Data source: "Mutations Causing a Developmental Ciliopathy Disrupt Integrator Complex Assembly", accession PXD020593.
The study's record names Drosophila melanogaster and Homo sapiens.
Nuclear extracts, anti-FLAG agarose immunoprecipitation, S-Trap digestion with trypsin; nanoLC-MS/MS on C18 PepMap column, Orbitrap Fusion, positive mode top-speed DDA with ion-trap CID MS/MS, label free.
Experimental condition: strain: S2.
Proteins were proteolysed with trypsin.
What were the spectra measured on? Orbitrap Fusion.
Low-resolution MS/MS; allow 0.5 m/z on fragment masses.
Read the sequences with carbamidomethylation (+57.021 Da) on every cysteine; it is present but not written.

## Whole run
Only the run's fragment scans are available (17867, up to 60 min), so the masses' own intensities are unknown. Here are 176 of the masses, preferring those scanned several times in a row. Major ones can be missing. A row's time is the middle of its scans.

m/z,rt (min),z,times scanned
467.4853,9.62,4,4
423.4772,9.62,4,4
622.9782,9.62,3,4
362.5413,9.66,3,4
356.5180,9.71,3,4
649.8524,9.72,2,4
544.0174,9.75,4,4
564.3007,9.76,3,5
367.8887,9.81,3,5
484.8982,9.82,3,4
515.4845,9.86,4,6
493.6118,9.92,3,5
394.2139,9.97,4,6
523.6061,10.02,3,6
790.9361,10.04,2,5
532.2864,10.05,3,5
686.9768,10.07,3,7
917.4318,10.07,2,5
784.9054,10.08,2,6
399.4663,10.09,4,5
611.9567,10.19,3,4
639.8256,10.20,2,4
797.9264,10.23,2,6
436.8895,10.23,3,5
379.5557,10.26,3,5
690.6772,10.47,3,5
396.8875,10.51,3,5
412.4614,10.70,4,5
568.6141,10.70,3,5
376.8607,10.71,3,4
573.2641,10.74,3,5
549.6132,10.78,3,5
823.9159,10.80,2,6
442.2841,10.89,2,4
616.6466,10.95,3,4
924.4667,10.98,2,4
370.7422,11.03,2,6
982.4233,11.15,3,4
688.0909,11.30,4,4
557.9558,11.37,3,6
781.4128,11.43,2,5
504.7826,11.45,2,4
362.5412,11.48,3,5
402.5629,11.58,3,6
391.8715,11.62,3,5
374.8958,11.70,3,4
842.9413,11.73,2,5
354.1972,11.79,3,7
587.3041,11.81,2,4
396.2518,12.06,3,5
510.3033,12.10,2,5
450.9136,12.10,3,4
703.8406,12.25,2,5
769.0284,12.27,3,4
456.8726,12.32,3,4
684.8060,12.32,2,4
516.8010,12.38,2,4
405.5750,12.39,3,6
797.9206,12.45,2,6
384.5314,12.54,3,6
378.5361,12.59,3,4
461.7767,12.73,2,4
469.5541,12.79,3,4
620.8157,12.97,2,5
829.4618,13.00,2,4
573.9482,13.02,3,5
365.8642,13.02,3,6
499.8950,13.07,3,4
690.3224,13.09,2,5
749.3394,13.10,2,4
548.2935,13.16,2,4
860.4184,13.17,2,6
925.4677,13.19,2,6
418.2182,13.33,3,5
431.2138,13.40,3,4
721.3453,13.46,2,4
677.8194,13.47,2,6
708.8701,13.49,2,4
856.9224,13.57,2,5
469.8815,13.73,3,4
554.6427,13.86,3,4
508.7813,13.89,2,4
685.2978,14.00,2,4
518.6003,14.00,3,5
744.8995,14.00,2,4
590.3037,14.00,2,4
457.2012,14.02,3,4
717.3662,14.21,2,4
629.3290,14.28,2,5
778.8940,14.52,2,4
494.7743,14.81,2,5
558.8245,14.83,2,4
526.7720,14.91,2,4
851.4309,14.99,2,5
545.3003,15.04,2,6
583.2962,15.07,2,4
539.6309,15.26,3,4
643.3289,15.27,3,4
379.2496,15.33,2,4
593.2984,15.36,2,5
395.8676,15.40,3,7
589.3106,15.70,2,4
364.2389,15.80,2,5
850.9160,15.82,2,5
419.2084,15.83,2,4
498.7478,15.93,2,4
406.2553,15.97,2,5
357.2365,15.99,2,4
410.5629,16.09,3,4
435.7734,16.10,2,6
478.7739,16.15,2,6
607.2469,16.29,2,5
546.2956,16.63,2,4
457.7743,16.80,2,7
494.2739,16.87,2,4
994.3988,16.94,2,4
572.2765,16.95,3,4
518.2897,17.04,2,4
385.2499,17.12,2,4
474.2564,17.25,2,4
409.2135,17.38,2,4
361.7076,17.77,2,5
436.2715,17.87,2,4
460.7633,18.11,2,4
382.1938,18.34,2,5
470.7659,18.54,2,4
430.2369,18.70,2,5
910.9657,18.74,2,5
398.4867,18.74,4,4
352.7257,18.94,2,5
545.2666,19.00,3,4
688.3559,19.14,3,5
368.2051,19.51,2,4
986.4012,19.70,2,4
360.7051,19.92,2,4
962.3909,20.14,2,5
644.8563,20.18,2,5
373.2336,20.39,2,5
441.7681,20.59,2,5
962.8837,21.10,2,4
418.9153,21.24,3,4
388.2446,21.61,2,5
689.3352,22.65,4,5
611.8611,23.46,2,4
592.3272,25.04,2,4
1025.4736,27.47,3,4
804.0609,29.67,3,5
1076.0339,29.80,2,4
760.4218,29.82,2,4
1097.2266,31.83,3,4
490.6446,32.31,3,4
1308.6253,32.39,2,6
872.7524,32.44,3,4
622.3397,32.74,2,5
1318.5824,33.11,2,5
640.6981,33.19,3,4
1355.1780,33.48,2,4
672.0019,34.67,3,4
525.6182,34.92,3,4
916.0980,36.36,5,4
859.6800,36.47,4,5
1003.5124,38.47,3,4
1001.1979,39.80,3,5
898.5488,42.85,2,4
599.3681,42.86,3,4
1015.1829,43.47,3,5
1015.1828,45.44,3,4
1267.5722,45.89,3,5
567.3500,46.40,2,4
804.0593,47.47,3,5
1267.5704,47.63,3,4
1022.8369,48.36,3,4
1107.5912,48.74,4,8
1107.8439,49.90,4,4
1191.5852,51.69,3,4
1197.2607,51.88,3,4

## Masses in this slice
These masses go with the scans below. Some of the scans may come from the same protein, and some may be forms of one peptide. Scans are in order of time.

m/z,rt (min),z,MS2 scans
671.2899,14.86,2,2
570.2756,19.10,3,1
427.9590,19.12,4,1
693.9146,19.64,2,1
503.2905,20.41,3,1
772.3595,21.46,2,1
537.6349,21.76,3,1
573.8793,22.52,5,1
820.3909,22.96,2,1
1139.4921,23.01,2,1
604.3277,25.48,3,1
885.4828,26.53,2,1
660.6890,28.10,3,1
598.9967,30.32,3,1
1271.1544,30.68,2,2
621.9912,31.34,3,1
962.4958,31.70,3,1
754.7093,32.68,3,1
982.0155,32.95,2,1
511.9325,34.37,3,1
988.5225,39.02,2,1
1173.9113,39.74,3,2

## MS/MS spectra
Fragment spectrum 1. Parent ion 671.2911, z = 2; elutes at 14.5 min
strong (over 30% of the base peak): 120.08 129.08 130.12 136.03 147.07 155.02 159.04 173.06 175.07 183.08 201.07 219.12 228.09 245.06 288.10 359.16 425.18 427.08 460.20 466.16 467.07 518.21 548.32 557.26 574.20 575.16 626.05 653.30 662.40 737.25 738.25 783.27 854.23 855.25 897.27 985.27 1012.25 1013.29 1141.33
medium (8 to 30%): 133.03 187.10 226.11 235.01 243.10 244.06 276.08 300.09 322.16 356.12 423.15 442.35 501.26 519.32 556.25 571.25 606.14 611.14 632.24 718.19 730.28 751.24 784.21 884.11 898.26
Candidate peptides: {"EAEDCYNTALR": "99%"}
Source protein: UDP-N-acetylglucosamine--peptide N-acetylglucosaminyltransferase 110 kDa subunit (sxc, Q7KJA9)
Matched peaks: 136.03 [imm(Y)], 173.06 [a2], 175.07 [y1], 201.07 [b2], 288.10 [y2], 359.16 [y3], 427.08 [b4-H2O], 460.20 [y4], 556.25 [y5-H2O], 571.25 [y9^2], 574.20 [y5], 575.16 [y5+i], 662.40 [prec-H2O^2], 737.25 [y6], 738.25 [y6+i], 897.27 [y7], 898.26 [y7+i], 1012.25 [y8], 1013.29 [y8+i], 1141.33 [y9]

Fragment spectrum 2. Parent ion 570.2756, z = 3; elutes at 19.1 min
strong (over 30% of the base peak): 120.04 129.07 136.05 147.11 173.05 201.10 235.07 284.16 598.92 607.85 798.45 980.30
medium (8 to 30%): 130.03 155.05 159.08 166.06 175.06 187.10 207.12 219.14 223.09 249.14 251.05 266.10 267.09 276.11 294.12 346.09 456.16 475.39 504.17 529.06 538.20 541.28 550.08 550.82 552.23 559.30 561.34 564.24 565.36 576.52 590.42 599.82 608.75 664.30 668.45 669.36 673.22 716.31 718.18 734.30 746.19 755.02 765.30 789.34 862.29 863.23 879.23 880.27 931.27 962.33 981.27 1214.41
Candidate peptides: {"LSYMPHTYFIGDHK": "99%"}
Source protein: UDP-N-acetylglucosamine--peptide N-acetylglucosaminyltransferase 110 kDa subunit (sxc, Q7KJA9)
Matched peaks: 120.04 [imm(F)], 129.07 [y1-H2O], 136.05 [imm(Y)], 147.11 [y1], 173.05 [a2], 201.10 [b2], 266.10 [y2-H2O], 267.09 [y2-NH3], 284.16 [y2], 294.12 [y7^3], 346.09 [b3-H2O], 456.16 [y4], 552.23 [y5-NH3], 559.30 [y9^2], 598.92 [y10-H2O^2], 607.85 [y10^2], 664.30 [y11-H2O^2], 673.22 [y11^2], 716.31 [y6], 755.02 [y12^2], 789.34 [y13-H2O^2], 798.45 [y13^2], 980.30 [y8], 981.27 [y8+i], 1214.41 [y10]

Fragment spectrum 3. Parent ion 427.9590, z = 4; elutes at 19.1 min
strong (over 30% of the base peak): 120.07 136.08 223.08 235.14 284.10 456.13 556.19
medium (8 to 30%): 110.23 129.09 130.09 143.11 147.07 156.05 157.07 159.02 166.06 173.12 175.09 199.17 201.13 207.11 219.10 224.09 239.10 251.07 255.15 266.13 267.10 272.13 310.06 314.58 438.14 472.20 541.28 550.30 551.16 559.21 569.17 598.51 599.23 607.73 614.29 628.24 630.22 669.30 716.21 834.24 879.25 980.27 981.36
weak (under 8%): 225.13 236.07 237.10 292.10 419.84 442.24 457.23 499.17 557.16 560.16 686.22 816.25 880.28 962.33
The same neutral mass as scan 2, in a different charge state and at about the same time. Shared peaks include that scan's b2, y1, y2, y4, y6, y9^2 and y10^2.
Candidate peptides: {"LSYMPHTYFIGDHK": "99%"}
Source protein: UDP-N-acetylglucosamine--peptide N-acetylglucosaminyltransferase 110 kDa subunit (sxc, Q7KJA9)
Matched peaks: 120.07 [imm(F)], 129.09 [y1-H2O], 136.08 [imm(Y)], 147.07 [y1], 173.12 [a2], 201.13 [b2], 266.13 [y2-H2O], 267.10 [y2-NH3], 284.10 [y2], 438.14 [y4-H2O], 456.13 [y4], 457.23 [y4+i], 559.21 [y9^2], 569.17 [y5], 607.73 [y10^2], 716.21 [y6], 879.25 [y7], 962.33 [y8-H2O]

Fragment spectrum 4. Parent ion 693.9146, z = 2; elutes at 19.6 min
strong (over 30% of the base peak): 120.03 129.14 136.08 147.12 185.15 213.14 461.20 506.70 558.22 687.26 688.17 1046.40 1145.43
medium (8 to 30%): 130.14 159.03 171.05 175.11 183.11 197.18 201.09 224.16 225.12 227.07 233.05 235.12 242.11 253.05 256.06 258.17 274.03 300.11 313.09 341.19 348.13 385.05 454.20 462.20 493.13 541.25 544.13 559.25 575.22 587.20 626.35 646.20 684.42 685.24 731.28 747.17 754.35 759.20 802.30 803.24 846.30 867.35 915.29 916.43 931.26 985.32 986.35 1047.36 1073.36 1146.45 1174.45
Candidate peptides: {"KLVSIVTEQLEK": "99%"}
Source protein: UDP-N-acetylglucosamine--peptide N-acetylglucosaminyltransferase 110 kDa subunit (sxc, Q7KJA9)
Matched peaks: 129.14 [y1-H2O], 147.12 [y1], 224.16 [b2-H2O], 225.12 [b2-NH3], 242.11 [b2], 313.09 [a3], 341.19 [b3], 541.25 [b5], 646.20 [y5], 747.17 [y6], 846.30 [y7], 1046.40 [y9], 1047.36 [y9+i], 1145.43 [y10], 1146.45 [y10+i]

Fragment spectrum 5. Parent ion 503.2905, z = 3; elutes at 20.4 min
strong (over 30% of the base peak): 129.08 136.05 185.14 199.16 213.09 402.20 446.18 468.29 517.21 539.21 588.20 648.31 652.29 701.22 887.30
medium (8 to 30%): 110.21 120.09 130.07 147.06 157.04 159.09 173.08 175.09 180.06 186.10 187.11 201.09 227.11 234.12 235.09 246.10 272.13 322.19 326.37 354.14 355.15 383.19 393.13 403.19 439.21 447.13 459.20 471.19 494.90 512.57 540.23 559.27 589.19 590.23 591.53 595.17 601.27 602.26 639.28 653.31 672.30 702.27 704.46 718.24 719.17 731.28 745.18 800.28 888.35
Candidate peptides: {"VIIGTHSVLAN[Deamidated]GGLR": "95%"}
Source protein: Translation initiation factor eIF2B subunit beta (eIF2Bbeta, O76863)
Matched peaks: 157.04 [y1-H2O], 173.08 [y3^2], 175.09 [y1], 185.14 [a2], 213.09 [b2], 355.15 [b7^2 or a4], 383.19 [b4], 402.20 [y4], 403.19 [y4+i], 517.21 [y5], 588.20 [y6], 648.31 [y13^2], 701.22 [y7], 702.27 [y7+i], 887.30 [y9], 888.35 [y9+i]

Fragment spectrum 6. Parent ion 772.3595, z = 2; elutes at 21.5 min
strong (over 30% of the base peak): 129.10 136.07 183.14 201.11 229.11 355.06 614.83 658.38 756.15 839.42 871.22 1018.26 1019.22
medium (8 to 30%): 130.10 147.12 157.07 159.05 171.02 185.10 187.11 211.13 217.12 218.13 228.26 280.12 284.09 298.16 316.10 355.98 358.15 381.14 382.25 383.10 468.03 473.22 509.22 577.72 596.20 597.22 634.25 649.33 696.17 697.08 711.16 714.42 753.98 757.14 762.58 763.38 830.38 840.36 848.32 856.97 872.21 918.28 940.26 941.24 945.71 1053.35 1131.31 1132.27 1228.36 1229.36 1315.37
Candidate peptides: {"VESPLFDCSQYAK": "99%"}
Source protein: UDP-N-acetylglucosamine--peptide N-acetylglucosaminyltransferase 110 kDa subunit (sxc, Q7KJA9)
Matched peaks: 129.10 [y1-H2O], 136.07 [imm(Y)], 147.12 [y1], 201.11 [a2], 211.13 [b2-H2O], 218.13 [y2], 229.11 [b2], 298.16 [b3-H2O], 316.10 [b3], 381.14 [y3], 509.22 [y4], 596.20 [y5], 597.22 [y5+i], 614.83 [y10^2], 658.38 [y11^2], 756.15 [y6], 757.14 [y6+i], 763.38 [prec-H2O^2], 871.22 [y7], 872.21 [y7+i], 1018.26 [y8], 1019.22 [y8+i], 1131.31 [y9], 1132.27 [y9+i], 1228.36 [y10], 1229.36 [y10+i], 1315.37 [y11]

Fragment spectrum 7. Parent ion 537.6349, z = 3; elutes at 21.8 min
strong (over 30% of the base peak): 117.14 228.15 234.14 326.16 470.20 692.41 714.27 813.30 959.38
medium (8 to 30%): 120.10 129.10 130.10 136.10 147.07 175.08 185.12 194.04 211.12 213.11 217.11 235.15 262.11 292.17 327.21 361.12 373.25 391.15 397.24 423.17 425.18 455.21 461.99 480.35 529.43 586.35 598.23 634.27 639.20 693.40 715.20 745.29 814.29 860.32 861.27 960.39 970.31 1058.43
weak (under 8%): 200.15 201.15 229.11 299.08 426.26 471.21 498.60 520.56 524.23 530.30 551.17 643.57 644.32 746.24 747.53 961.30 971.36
Candidate peptides: {"VQPDLVVDFKPTPR": "99%"}
Source protein: Zinc-finger protein at 72D, isoform B (Zn72D, Q86BI3)
Matched peaks: 120.10 [imm(F)], 175.08 [y1], 200.15 [a2], 228.15 [b2], 373.25 [y3 or y6^2], 391.15 [y10^3], 461.99 [y12^3], 470.20 [y4], 480.35 [y8^2], 586.35 [y10^2], 598.23 [y5], 634.27 [b6-H2O], 644.32 [y11^2], 692.41 [y12^2], 745.29 [y6], 746.24 [y6+i], 747.53 [y13-H2O^2], 860.32 [y7], 861.27 [y7+i], 959.38 [y8], 960.39 [y8+i], 1058.43 [y9]

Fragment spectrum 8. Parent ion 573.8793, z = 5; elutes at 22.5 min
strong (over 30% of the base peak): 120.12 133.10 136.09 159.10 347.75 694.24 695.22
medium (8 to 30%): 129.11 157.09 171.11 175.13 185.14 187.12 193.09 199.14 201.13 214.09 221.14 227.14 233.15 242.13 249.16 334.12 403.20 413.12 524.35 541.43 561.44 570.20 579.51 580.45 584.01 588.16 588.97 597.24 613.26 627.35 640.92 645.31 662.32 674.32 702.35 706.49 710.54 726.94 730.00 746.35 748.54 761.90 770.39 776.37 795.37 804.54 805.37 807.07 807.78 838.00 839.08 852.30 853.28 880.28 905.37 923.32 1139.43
Candidate peptides: {"IGYLSSDFGNHPTSHLMQSVPGLHDR": "99%"}
Source protein: UDP-N-acetylglucosamine--peptide N-acetylglucosaminyltransferase 110 kDa subunit (sxc, Q7KJA9)
Matched peaks: 120.12 [imm(F)], 136.09 [imm(Y)], 157.09 [y1-H2O], 171.11 [b2], 175.13 [y1], 214.09 [y3^2], 334.12 [b3], 347.75 [y6^2], 597.24 [y5], 694.24 [y6], 695.22 [y6+i], 730.00 [b14-H2O^2 or y13-H2O^2], 776.37 [y7-NH3 or b22^3], 838.00 [y15^2], 880.28 [y8], 1139.43 [y10]

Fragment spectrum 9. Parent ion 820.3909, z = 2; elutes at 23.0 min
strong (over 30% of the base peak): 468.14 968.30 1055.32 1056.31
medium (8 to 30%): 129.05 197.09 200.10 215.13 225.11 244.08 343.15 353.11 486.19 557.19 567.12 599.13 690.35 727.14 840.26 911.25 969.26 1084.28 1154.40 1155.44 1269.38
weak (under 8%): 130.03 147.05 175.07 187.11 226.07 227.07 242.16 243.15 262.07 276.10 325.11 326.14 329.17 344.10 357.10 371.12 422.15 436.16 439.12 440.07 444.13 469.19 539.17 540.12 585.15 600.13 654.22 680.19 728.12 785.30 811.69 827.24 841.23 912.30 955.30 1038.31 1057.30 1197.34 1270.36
Candidate peptides: {"ELQDVSGALQCYTR": "99%"}
Source protein: UDP-N-acetylglucosamine--peptide N-acetylglucosaminyltransferase 110 kDa subunit (sxc, Q7KJA9)
Matched peaks: 175.07 [y1], 215.13 [a2], 225.11 [b2-H2O], 276.10 [y2], 343.15 [a3], 353.11 [b3-H2O], 371.12 [b3], 422.15 [y3-NH3], 439.12 [y3], 468.14 [b4-H2O], 486.19 [b4], 557.19 [a5], 567.12 [b5-H2O], 585.15 [b5], 599.13 [y4], 600.13 [y4+i], 654.22 [b6-H2O], 690.35 [y12-H2O^2], 727.14 [y5], 728.12 [y5+i], 840.26 [y6], 841.23 [y6+i], 911.25 [y7], 912.30 [y7+i], 968.30 [y8], 969.26 [y8+i], 1038.31 [y9-NH3], 1055.32 [y9], 1056.31 [y9+i], 1154.40 [y10], 1155.44 [y10+i], 1269.38 [y11], 1270.36 [y11+i]

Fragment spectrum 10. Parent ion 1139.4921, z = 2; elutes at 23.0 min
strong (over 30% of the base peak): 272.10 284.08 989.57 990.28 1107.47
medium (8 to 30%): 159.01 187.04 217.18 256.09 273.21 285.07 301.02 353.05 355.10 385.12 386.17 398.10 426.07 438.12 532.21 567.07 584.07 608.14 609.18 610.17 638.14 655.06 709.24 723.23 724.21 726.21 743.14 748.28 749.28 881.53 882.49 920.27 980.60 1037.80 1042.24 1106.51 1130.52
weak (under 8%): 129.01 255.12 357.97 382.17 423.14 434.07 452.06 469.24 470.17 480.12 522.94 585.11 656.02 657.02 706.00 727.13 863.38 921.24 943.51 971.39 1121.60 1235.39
Candidate peptides: {"DANPGEAATTDEGEGDSEFLPR": "99%"}
Source protein: Zinc-finger protein at 72D, isoform B (Zn72D, Q86BI3)
Matched peaks: 159.01 [a2], 187.04 [b2], 255.12 [y2-NH3], 272.10 [y2], 284.08 [b3-NH3], 301.02 [b3], 385.12 [y3], 398.10 [b4], 438.12 [b5-NH3], 532.21 [y4], 567.07 [b6-NH3], 584.07 [b6], 638.14 [b7-NH3], 655.06 [b7], 656.02 [b7+i], 709.24 [b8-NH3], 726.21 [b8], 727.13 [b8+i], 748.28 [y6], 863.38 [y7], 920.27 [y8], 921.24 [y8+i], 989.57 [y19^2], 1106.51 [y10], 1130.52 [prec-H2O^2], 1235.39 [y11]

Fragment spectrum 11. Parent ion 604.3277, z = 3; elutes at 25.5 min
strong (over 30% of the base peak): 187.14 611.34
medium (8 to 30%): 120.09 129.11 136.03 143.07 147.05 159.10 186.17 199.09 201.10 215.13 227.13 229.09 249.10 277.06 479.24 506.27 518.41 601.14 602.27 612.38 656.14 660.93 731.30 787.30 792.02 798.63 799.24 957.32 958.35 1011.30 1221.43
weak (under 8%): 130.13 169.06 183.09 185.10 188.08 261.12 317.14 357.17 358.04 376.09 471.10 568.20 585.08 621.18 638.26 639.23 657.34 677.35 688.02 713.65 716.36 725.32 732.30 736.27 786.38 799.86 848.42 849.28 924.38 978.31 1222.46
Candidate peptides: none found

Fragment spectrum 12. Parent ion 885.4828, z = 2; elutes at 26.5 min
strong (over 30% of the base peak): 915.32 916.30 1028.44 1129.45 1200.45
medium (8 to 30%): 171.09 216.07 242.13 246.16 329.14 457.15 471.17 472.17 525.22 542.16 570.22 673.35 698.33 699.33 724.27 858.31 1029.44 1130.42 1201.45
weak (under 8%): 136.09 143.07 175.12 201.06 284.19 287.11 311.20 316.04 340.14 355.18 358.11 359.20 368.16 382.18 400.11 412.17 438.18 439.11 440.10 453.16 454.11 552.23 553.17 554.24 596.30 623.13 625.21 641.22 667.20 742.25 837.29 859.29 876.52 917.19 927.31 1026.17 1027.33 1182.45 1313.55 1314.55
Candidate peptides: {"VAASQLATLGCPELIAR": "99%"}
Source protein: UDP-N-acetylglucosamine--peptide N-acetylglucosaminyltransferase 110 kDa subunit (sxc, Q7KJA9)
Matched peaks: 143.07 [a2], 171.09 [b2], 175.12 [y1], 242.13 [b3], 246.16 [y2], 311.20 [b4-H2O], 329.14 [b4], 359.20 [y3], 439.11 [b5-H2O], 457.15 [b5], 542.16 [a6], 552.23 [b6-H2O], 570.22 [b6], 623.13 [b7-H2O], 641.22 [b7], 698.33 [y6], 699.33 [y6+i], 724.27 [b8-H2O], 742.25 [b8], 837.29 [b9-H2O], 858.31 [y7], 859.29 [y7+i], 876.52 [prec-H2O^2], 915.32 [y8], 916.30 [y8+i], 1028.44 [y9], 1029.44 [y9+i], 1129.45 [y10], 1130.42 [y10+i], 1182.45 [y11-H2O], 1200.45 [y11], 1201.45 [y11+i], 1313.55 [y12], 1314.55 [y12+i]

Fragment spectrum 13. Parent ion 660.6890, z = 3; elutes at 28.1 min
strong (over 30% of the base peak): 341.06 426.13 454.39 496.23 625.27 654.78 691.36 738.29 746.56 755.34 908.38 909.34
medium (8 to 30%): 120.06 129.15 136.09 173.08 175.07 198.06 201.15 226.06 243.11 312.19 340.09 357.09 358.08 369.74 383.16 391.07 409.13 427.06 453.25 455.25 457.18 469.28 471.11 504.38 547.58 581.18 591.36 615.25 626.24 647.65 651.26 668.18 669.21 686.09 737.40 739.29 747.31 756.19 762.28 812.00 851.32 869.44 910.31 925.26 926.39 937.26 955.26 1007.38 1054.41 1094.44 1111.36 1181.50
Candidate peptides: {"QNDIQSLSSVGLLELAHR": "99%"}
Source protein: UDP-N-acetylglucosamine--peptide N-acetylglucosaminyltransferase 110 kDa subunit (sxc, Q7KJA9)
Matched peaks: 175.07 [y1], 243.11 [b2], 312.19 [y2], 340.09 [b3-H2O], 341.06 [b3-NH3], 358.08 [b3], 369.74 [y6^2], 383.16 [y3], 426.13 [y7^2], 471.11 [b4], 496.23 [y4], 504.38 [y9^2], 547.58 [y10^2], 581.18 [b5-H2O], 591.36 [y11^2], 625.27 [y5], 626.24 [y5+i], 647.65 [y12^2], 654.78 [prec-H2O^3], 668.18 [b6-H2O], 686.09 [b6], 691.36 [y13^2], 738.29 [y6], 739.29 [y6+i], 755.34 [y14^2], 812.00 [y15^2], 851.32 [y7], 869.44 [y16^2], 908.38 [y8], 909.34 [y8+i], 926.39 [y17^2], 1007.38 [y9], 1054.41 [b10-H2O], 1094.44 [y10], 1181.50 [y11]

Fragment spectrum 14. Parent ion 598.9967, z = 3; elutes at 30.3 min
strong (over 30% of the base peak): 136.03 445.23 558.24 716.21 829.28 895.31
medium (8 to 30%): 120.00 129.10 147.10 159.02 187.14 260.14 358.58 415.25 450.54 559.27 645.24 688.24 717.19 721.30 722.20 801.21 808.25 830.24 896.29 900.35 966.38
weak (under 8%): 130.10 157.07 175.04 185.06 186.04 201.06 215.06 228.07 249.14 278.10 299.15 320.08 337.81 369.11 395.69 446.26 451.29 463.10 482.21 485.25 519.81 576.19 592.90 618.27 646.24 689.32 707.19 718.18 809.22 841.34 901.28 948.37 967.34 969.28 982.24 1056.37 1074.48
Candidate peptides: {"RPDLYAIASSYIGQLK": "99%"}
Source protein: THO complex subunit 2 (tho2, E2QCS8)
Matched peaks: 129.10 [a1 or y1-H2O], 136.03 [imm(Y)], 147.10 [y1], 185.06 [b3^2], 260.14 [y2], 358.58 [b6^2], 369.11 [b3], 415.25 [b7^2], 445.23 [y4], 446.26 [y4+i], 450.54 [b8^2], 482.21 [b4], 558.24 [y5], 559.27 [y5+i], 645.24 [b5], 646.24 [b5+i], 688.24 [a6], 716.21 [b6], 717.19 [b6+i], 721.30 [y6], 722.20 [y6+i], 808.25 [y7], 809.22 [y7+i], 829.28 [b7], 830.24 [b7+i], 895.31 [y8], 896.29 [y8+i], 900.35 [b8], 901.28 [b8+i], 948.37 [y9-H2O], 966.38 [y9], 967.34 [y9+i], 1056.37 [b10-H2O], 1074.48 [b10]

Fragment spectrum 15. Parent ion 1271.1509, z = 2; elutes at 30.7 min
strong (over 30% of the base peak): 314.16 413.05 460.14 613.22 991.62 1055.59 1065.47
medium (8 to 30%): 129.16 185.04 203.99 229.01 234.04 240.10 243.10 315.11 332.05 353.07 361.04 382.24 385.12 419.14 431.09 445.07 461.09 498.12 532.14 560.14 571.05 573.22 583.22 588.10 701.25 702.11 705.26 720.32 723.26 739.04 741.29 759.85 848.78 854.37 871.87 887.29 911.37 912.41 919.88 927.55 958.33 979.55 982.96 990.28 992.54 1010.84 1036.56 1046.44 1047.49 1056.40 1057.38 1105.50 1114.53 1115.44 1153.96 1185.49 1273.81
Candidate peptides: {"ALEVFPDFAAAHSNLASVLQQQGK": "90%"}
Source protein: UDP-N-acetylglucosamine--peptide N-acetylglucosaminyltransferase 110 kDa subunit (sxc, Q7KJA9)
Matched peaks: 185.04 [b2], 203.99 [y2], 314.16 [b3], 332.05 [y3], 385.12 [a4], 413.05 [b4], 460.14 [y4], 532.14 [a5], 560.14 [b5], 588.10 [y5], 701.25 [y6], 702.11 [y6+i], 705.26 [y13^2], 887.29 [y8], 958.33 [y9], 990.28 [b9], 991.62 [y19^2], 1065.47 [y20^2], 1105.50 [b21^2 or y21-H2O^2], 1114.53 [y21^2 or b11-H2O], 1185.49 [y11]

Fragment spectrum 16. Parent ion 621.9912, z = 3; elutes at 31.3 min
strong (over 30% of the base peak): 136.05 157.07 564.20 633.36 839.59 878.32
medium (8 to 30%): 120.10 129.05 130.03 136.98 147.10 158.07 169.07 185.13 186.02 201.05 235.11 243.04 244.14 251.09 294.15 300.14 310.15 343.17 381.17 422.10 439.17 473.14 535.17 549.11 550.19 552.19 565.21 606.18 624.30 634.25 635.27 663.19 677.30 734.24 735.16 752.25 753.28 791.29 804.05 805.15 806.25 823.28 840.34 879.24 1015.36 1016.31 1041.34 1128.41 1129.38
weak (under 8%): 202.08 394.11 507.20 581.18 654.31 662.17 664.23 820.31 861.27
Candidate peptides: {"QNPVLAEAYSNLGNVFK": "99%"}
Source protein: UDP-N-acetylglucosamine--peptide N-acetylglucosaminyltransferase 110 kDa subunit (sxc, Q7KJA9)
Matched peaks: 120.10 [imm(F)], 136.05 [imm(Y)], 147.10 [y1], 243.04 [b2], 294.15 [y2], 422.10 [b4-NH3], 439.17 [b4], 507.20 [y4], 535.17 [b5-NH3], 552.19 [b5], 564.20 [y5], 565.21 [y5+i], 606.18 [b6-NH3], 677.30 [y6], 734.24 [b7-H2O], 752.25 [b7], 753.28 [b7+i], 791.29 [y7], 823.28 [b8], 861.27 [y8-NH3], 878.32 [y8], 879.24 [y8+i], 1041.34 [y9]

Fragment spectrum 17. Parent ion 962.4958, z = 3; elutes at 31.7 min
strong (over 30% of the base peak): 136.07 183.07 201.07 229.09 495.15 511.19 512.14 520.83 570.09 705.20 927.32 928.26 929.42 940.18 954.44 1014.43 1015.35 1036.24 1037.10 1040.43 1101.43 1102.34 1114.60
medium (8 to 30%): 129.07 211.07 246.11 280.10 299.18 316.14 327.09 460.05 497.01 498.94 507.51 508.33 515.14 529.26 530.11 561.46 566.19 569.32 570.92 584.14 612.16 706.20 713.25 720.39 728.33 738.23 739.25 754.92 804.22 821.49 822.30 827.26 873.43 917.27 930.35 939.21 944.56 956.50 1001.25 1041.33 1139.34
Candidate peptides: {"QQSSVVDNVTVINATDLSPLVENTDVK": "90%"}
Source protein: UDP-N-acetylglucosamine--peptide N-acetylglucosaminyltransferase 110 kDa subunit (sxc, Q7KJA9)
Matched peaks: 129.07 [y1-H2O or b2^2], 229.09 [a2], 246.11 [y2], 316.14 [a3], 327.09 [b3-NH3], 512.14 [b5-H2O], 530.11 [b5], 612.16 [b6-NH3], 705.20 [y6], 728.33 [b14^2], 804.22 [y7], 827.26 [b16-H2O^2], 917.27 [y8], 927.32 [b18-H2O^2], 1014.43 [y9], 1015.35 [y9+i], 1040.43 [b10-H2O], 1041.33 [b10-H2O+i], 1101.43 [y10], 1102.34 [y10+i]

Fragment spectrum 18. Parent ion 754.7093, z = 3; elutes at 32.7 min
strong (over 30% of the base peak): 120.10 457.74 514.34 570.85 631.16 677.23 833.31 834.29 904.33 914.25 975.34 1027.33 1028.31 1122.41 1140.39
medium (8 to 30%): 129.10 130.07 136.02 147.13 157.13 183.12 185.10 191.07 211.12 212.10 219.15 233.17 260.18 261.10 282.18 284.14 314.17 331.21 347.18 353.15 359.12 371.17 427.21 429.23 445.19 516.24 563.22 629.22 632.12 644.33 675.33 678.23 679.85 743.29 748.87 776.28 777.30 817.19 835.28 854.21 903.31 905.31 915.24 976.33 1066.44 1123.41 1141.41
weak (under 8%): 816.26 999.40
Candidate peptides: {"AIELQPNFPDAYCNLANALK": "99%"}
Source protein: UDP-N-acetylglucosamine--peptide N-acetylglucosaminyltransferase 110 kDa subunit (sxc, Q7KJA9)
Matched peaks: 120.10 [imm(F)], 129.10 [y1-H2O], 136.02 [imm(Y)], 147.13 [y1], 157.13 [a2], 185.10 [b2], 260.18 [y2], 314.17 [b3], 331.21 [y3], 427.21 [b4], 445.19 [y4], 516.24 [y5], 563.22 [b10^2], 629.22 [y6], 675.33 [y12^2], 743.29 [y7], 817.19 [b14^2], 903.31 [y8], 975.34 [y17^2], 1066.44 [y9]

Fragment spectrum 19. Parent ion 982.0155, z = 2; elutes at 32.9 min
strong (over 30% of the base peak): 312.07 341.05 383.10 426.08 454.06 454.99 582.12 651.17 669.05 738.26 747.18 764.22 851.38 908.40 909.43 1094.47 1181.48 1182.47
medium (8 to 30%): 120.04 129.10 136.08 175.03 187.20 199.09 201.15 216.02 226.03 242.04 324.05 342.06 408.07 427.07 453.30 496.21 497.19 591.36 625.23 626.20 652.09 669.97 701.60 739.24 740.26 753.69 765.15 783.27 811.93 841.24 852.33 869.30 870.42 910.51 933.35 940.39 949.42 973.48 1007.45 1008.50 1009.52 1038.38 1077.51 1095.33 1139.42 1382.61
Compared with scan 13, this peptide measures about 17.03 Da lighter. Recurring here: scan 13's y6, y7, y8, y9, y10, y11, y11^2 and y15^2. Shifted by that mass: scan 13's b2 to 226.03, b3 to 341.05, b4 to 454.06, b6 to 669.05.
Candidate peptides: {"[Gln->pyro-Glu]-QNDIQSLSSVGLLELAHR": "99%"}
Source protein: UDP-N-acetylglucosamine--peptide N-acetylglucosaminyltransferase 110 kDa subunit (sxc, Q7KJA9)
Matched peaks: 175.03 [y1], 226.03 [b2], 312.07 [y2], 324.05 [b3-NH3], 341.05 [b3], 383.10 [y3], 426.08 [a4], 454.06 [b4], 454.99 [b4+i], 496.21 [y4], 497.19 [y4+i], 582.12 [b5], 591.36 [y11^2], 625.23 [y5], 651.17 [b6-H2O], 669.05 [b6], 669.97 [b6+i], 738.26 [y6], 739.24 [y6+i], 764.22 [b7-H2O], 811.93 [y15^2], 841.24 [a8], 851.38 [y7], 869.30 [b8], 908.40 [y8], 909.43 [y8+i], 1007.45 [y9], 1038.38 [b10-NH3], 1077.51 [y10-NH3], 1094.47 [y10], 1181.48 [y11], 1182.47 [y11+i]

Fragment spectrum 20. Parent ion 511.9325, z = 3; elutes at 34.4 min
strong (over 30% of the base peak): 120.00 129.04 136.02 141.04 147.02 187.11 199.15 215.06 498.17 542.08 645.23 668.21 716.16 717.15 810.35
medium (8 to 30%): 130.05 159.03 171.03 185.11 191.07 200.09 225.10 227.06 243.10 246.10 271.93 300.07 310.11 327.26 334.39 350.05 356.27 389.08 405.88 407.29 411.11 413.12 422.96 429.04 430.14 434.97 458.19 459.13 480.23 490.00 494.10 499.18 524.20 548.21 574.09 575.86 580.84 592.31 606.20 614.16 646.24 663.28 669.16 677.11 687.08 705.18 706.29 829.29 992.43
Candidate peptides: {"ADILEYLAFSTYK": "99%"}
Source protein: procollagen-proline 4-dioxygenase (PH4alphaEFB, Q9VA69)
Matched peaks: 120.00 [imm(F)], 129.04 [y1-H2O], 136.02 [imm(Y)], 147.02 [y1], 159.03 [a2], 187.11 [b2], 300.07 [b3], 310.11 [y2], 411.11 [y3], 413.12 [b4], 498.17 [y4], 499.18 [y4+i], 524.20 [b5-H2O], 542.08 [b5], 645.23 [y5], 646.24 [y5+i], 705.18 [b6], 716.16 [y6], 829.29 [y7], 992.43 [y8]

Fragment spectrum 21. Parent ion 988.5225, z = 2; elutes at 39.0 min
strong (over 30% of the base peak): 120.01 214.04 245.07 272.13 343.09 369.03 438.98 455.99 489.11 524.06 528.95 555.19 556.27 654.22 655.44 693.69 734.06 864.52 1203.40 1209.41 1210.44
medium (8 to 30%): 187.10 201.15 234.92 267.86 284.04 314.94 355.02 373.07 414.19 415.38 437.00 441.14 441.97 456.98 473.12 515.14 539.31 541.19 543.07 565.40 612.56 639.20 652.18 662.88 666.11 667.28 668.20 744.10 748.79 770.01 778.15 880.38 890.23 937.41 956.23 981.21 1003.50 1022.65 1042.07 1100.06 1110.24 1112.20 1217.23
Candidate peptides: {"NVEIVVIPDAAIFAMMSR": "90%"}
Source protein: Translation initiation factor eIF2B subunit beta (eIF2Bbeta, O76863)
Matched peaks: 120.01 [imm(F)], 214.04 [b2], 314.94 [a3], 343.09 [b3], 455.99 [b4], 456.98 [b4+i], 524.06 [y4], 555.19 [b5], 654.22 [b6], 864.52 [b8], 1209.41 [y11], 1210.44 [y11+i]

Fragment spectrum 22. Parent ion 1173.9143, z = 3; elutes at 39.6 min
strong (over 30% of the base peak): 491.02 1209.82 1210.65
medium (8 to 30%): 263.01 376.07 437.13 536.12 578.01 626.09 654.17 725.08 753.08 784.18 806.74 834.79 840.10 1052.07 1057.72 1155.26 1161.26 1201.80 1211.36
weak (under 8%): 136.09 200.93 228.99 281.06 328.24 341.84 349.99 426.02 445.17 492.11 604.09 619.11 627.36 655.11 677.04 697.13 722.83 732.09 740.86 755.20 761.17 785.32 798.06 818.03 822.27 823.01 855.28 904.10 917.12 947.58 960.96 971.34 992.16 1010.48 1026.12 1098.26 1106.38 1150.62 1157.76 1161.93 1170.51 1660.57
Candidate peptides: {"VYSPMFDYVPPELVTLFISNTGGHAPSYVYR": "99%"}
Source protein: Translation initiation factor eIF2B subunit beta (eIF2Bbeta, O76863)
Matched peaks: 263.01 [b2], 349.99 [b3], 437.13 [y3], 578.01 [b5], 604.09 [y11^2], 697.13 [a6], 725.08 [b6], 761.17 [y14^2], 784.18 [y6], 785.32 [y6+i], 806.74 [y22^3], 822.27 [b7-H2O], 834.79 [y15^2], 840.10 [b7], 855.28 [y7], 992.16 [y8], 1057.72 [y28^3], 1106.38 [y10], 1161.26 [y21^2], 1209.82 [y22^2]

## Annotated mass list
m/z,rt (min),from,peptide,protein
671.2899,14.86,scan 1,EAEDCYNTALR,sxc
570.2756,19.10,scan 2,LSYMPHTYFIGDHK,sxc
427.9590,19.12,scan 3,LSYMPHTYFIGDHK,sxc
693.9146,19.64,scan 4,KLVSIVTEQLEK,sxc
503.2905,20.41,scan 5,VIIGTHSVLAN[Deamidated]GGLR,eIF2Bbeta
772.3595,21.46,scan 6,VESPLFDCSQYAK,sxc
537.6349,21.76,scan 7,VQPDLVVDFKPTPR,Zn72D
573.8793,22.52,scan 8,IGYLSSDFGNHPTSHLMQSVPGLHDR,sxc
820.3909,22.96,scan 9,ELQDVSGALQCYTR,sxc
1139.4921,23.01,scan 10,DANPGEAATTDEGEGDSEFLPR,Zn72D
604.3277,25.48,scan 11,unknown,-
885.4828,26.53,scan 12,VAASQLATLGCPELIAR,sxc
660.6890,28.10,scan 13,QNDIQSLSSVGLLELAHR,sxc
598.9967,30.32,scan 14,RPDLYAIASSYIGQLK,tho2
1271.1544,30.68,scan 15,ALEVFPDFAAAHSNLASVLQQQGK,sxc
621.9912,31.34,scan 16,QNPVLAEAYSNLGNVFK,sxc
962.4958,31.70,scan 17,QQSSVVDNVTVINATDLSPLVENTDVK,sxc
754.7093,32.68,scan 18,AIELQPNFPDAYCNLANALK,sxc
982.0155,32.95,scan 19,[Gln->pyro-Glu]-QNDIQSLSSVGLLELAHR,sxc
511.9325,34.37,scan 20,ADILEYLAFSTYK,PH4alphaEFB
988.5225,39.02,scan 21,NVEIVVIPDAAIFAMMSR,eIF2Bbeta
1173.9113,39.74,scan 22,VYSPMFDYVPPELVTLFISNTGGHAPSYVYR,eIF2Bbeta

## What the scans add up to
- Scans 1, 2, 3, 4, 6, 8, 9, 12, 13, 15, 16, 17, 18 and 19: 12 peptides of UDP-N-acetylglucosamine--peptide N-acetylglucosaminyltransferase 110 kDa subunit (sxc, Q7KJA9). These scans cover residues 42-59, 113-129, 314-333, 340-350, 382-405, 436-449, 517-528, 586-611, 724-737, 753-779, 975-991 and 1022-1034 of its 1059 residues.
- Scans 5, 21 and 22: 3 peptides of Translation initiation factor eIF2B subunit beta (eIF2Bbeta, O76863). These scans cover residues 213-230, 234-248 and 309-339 of its 352 residues.
- Scans 7 and 10: 2 peptides of Zinc-finger protein at 72D, isoform B (Zn72D, Q86BI3). These scans cover residues 398-411 and 667-688 of its 884 residues.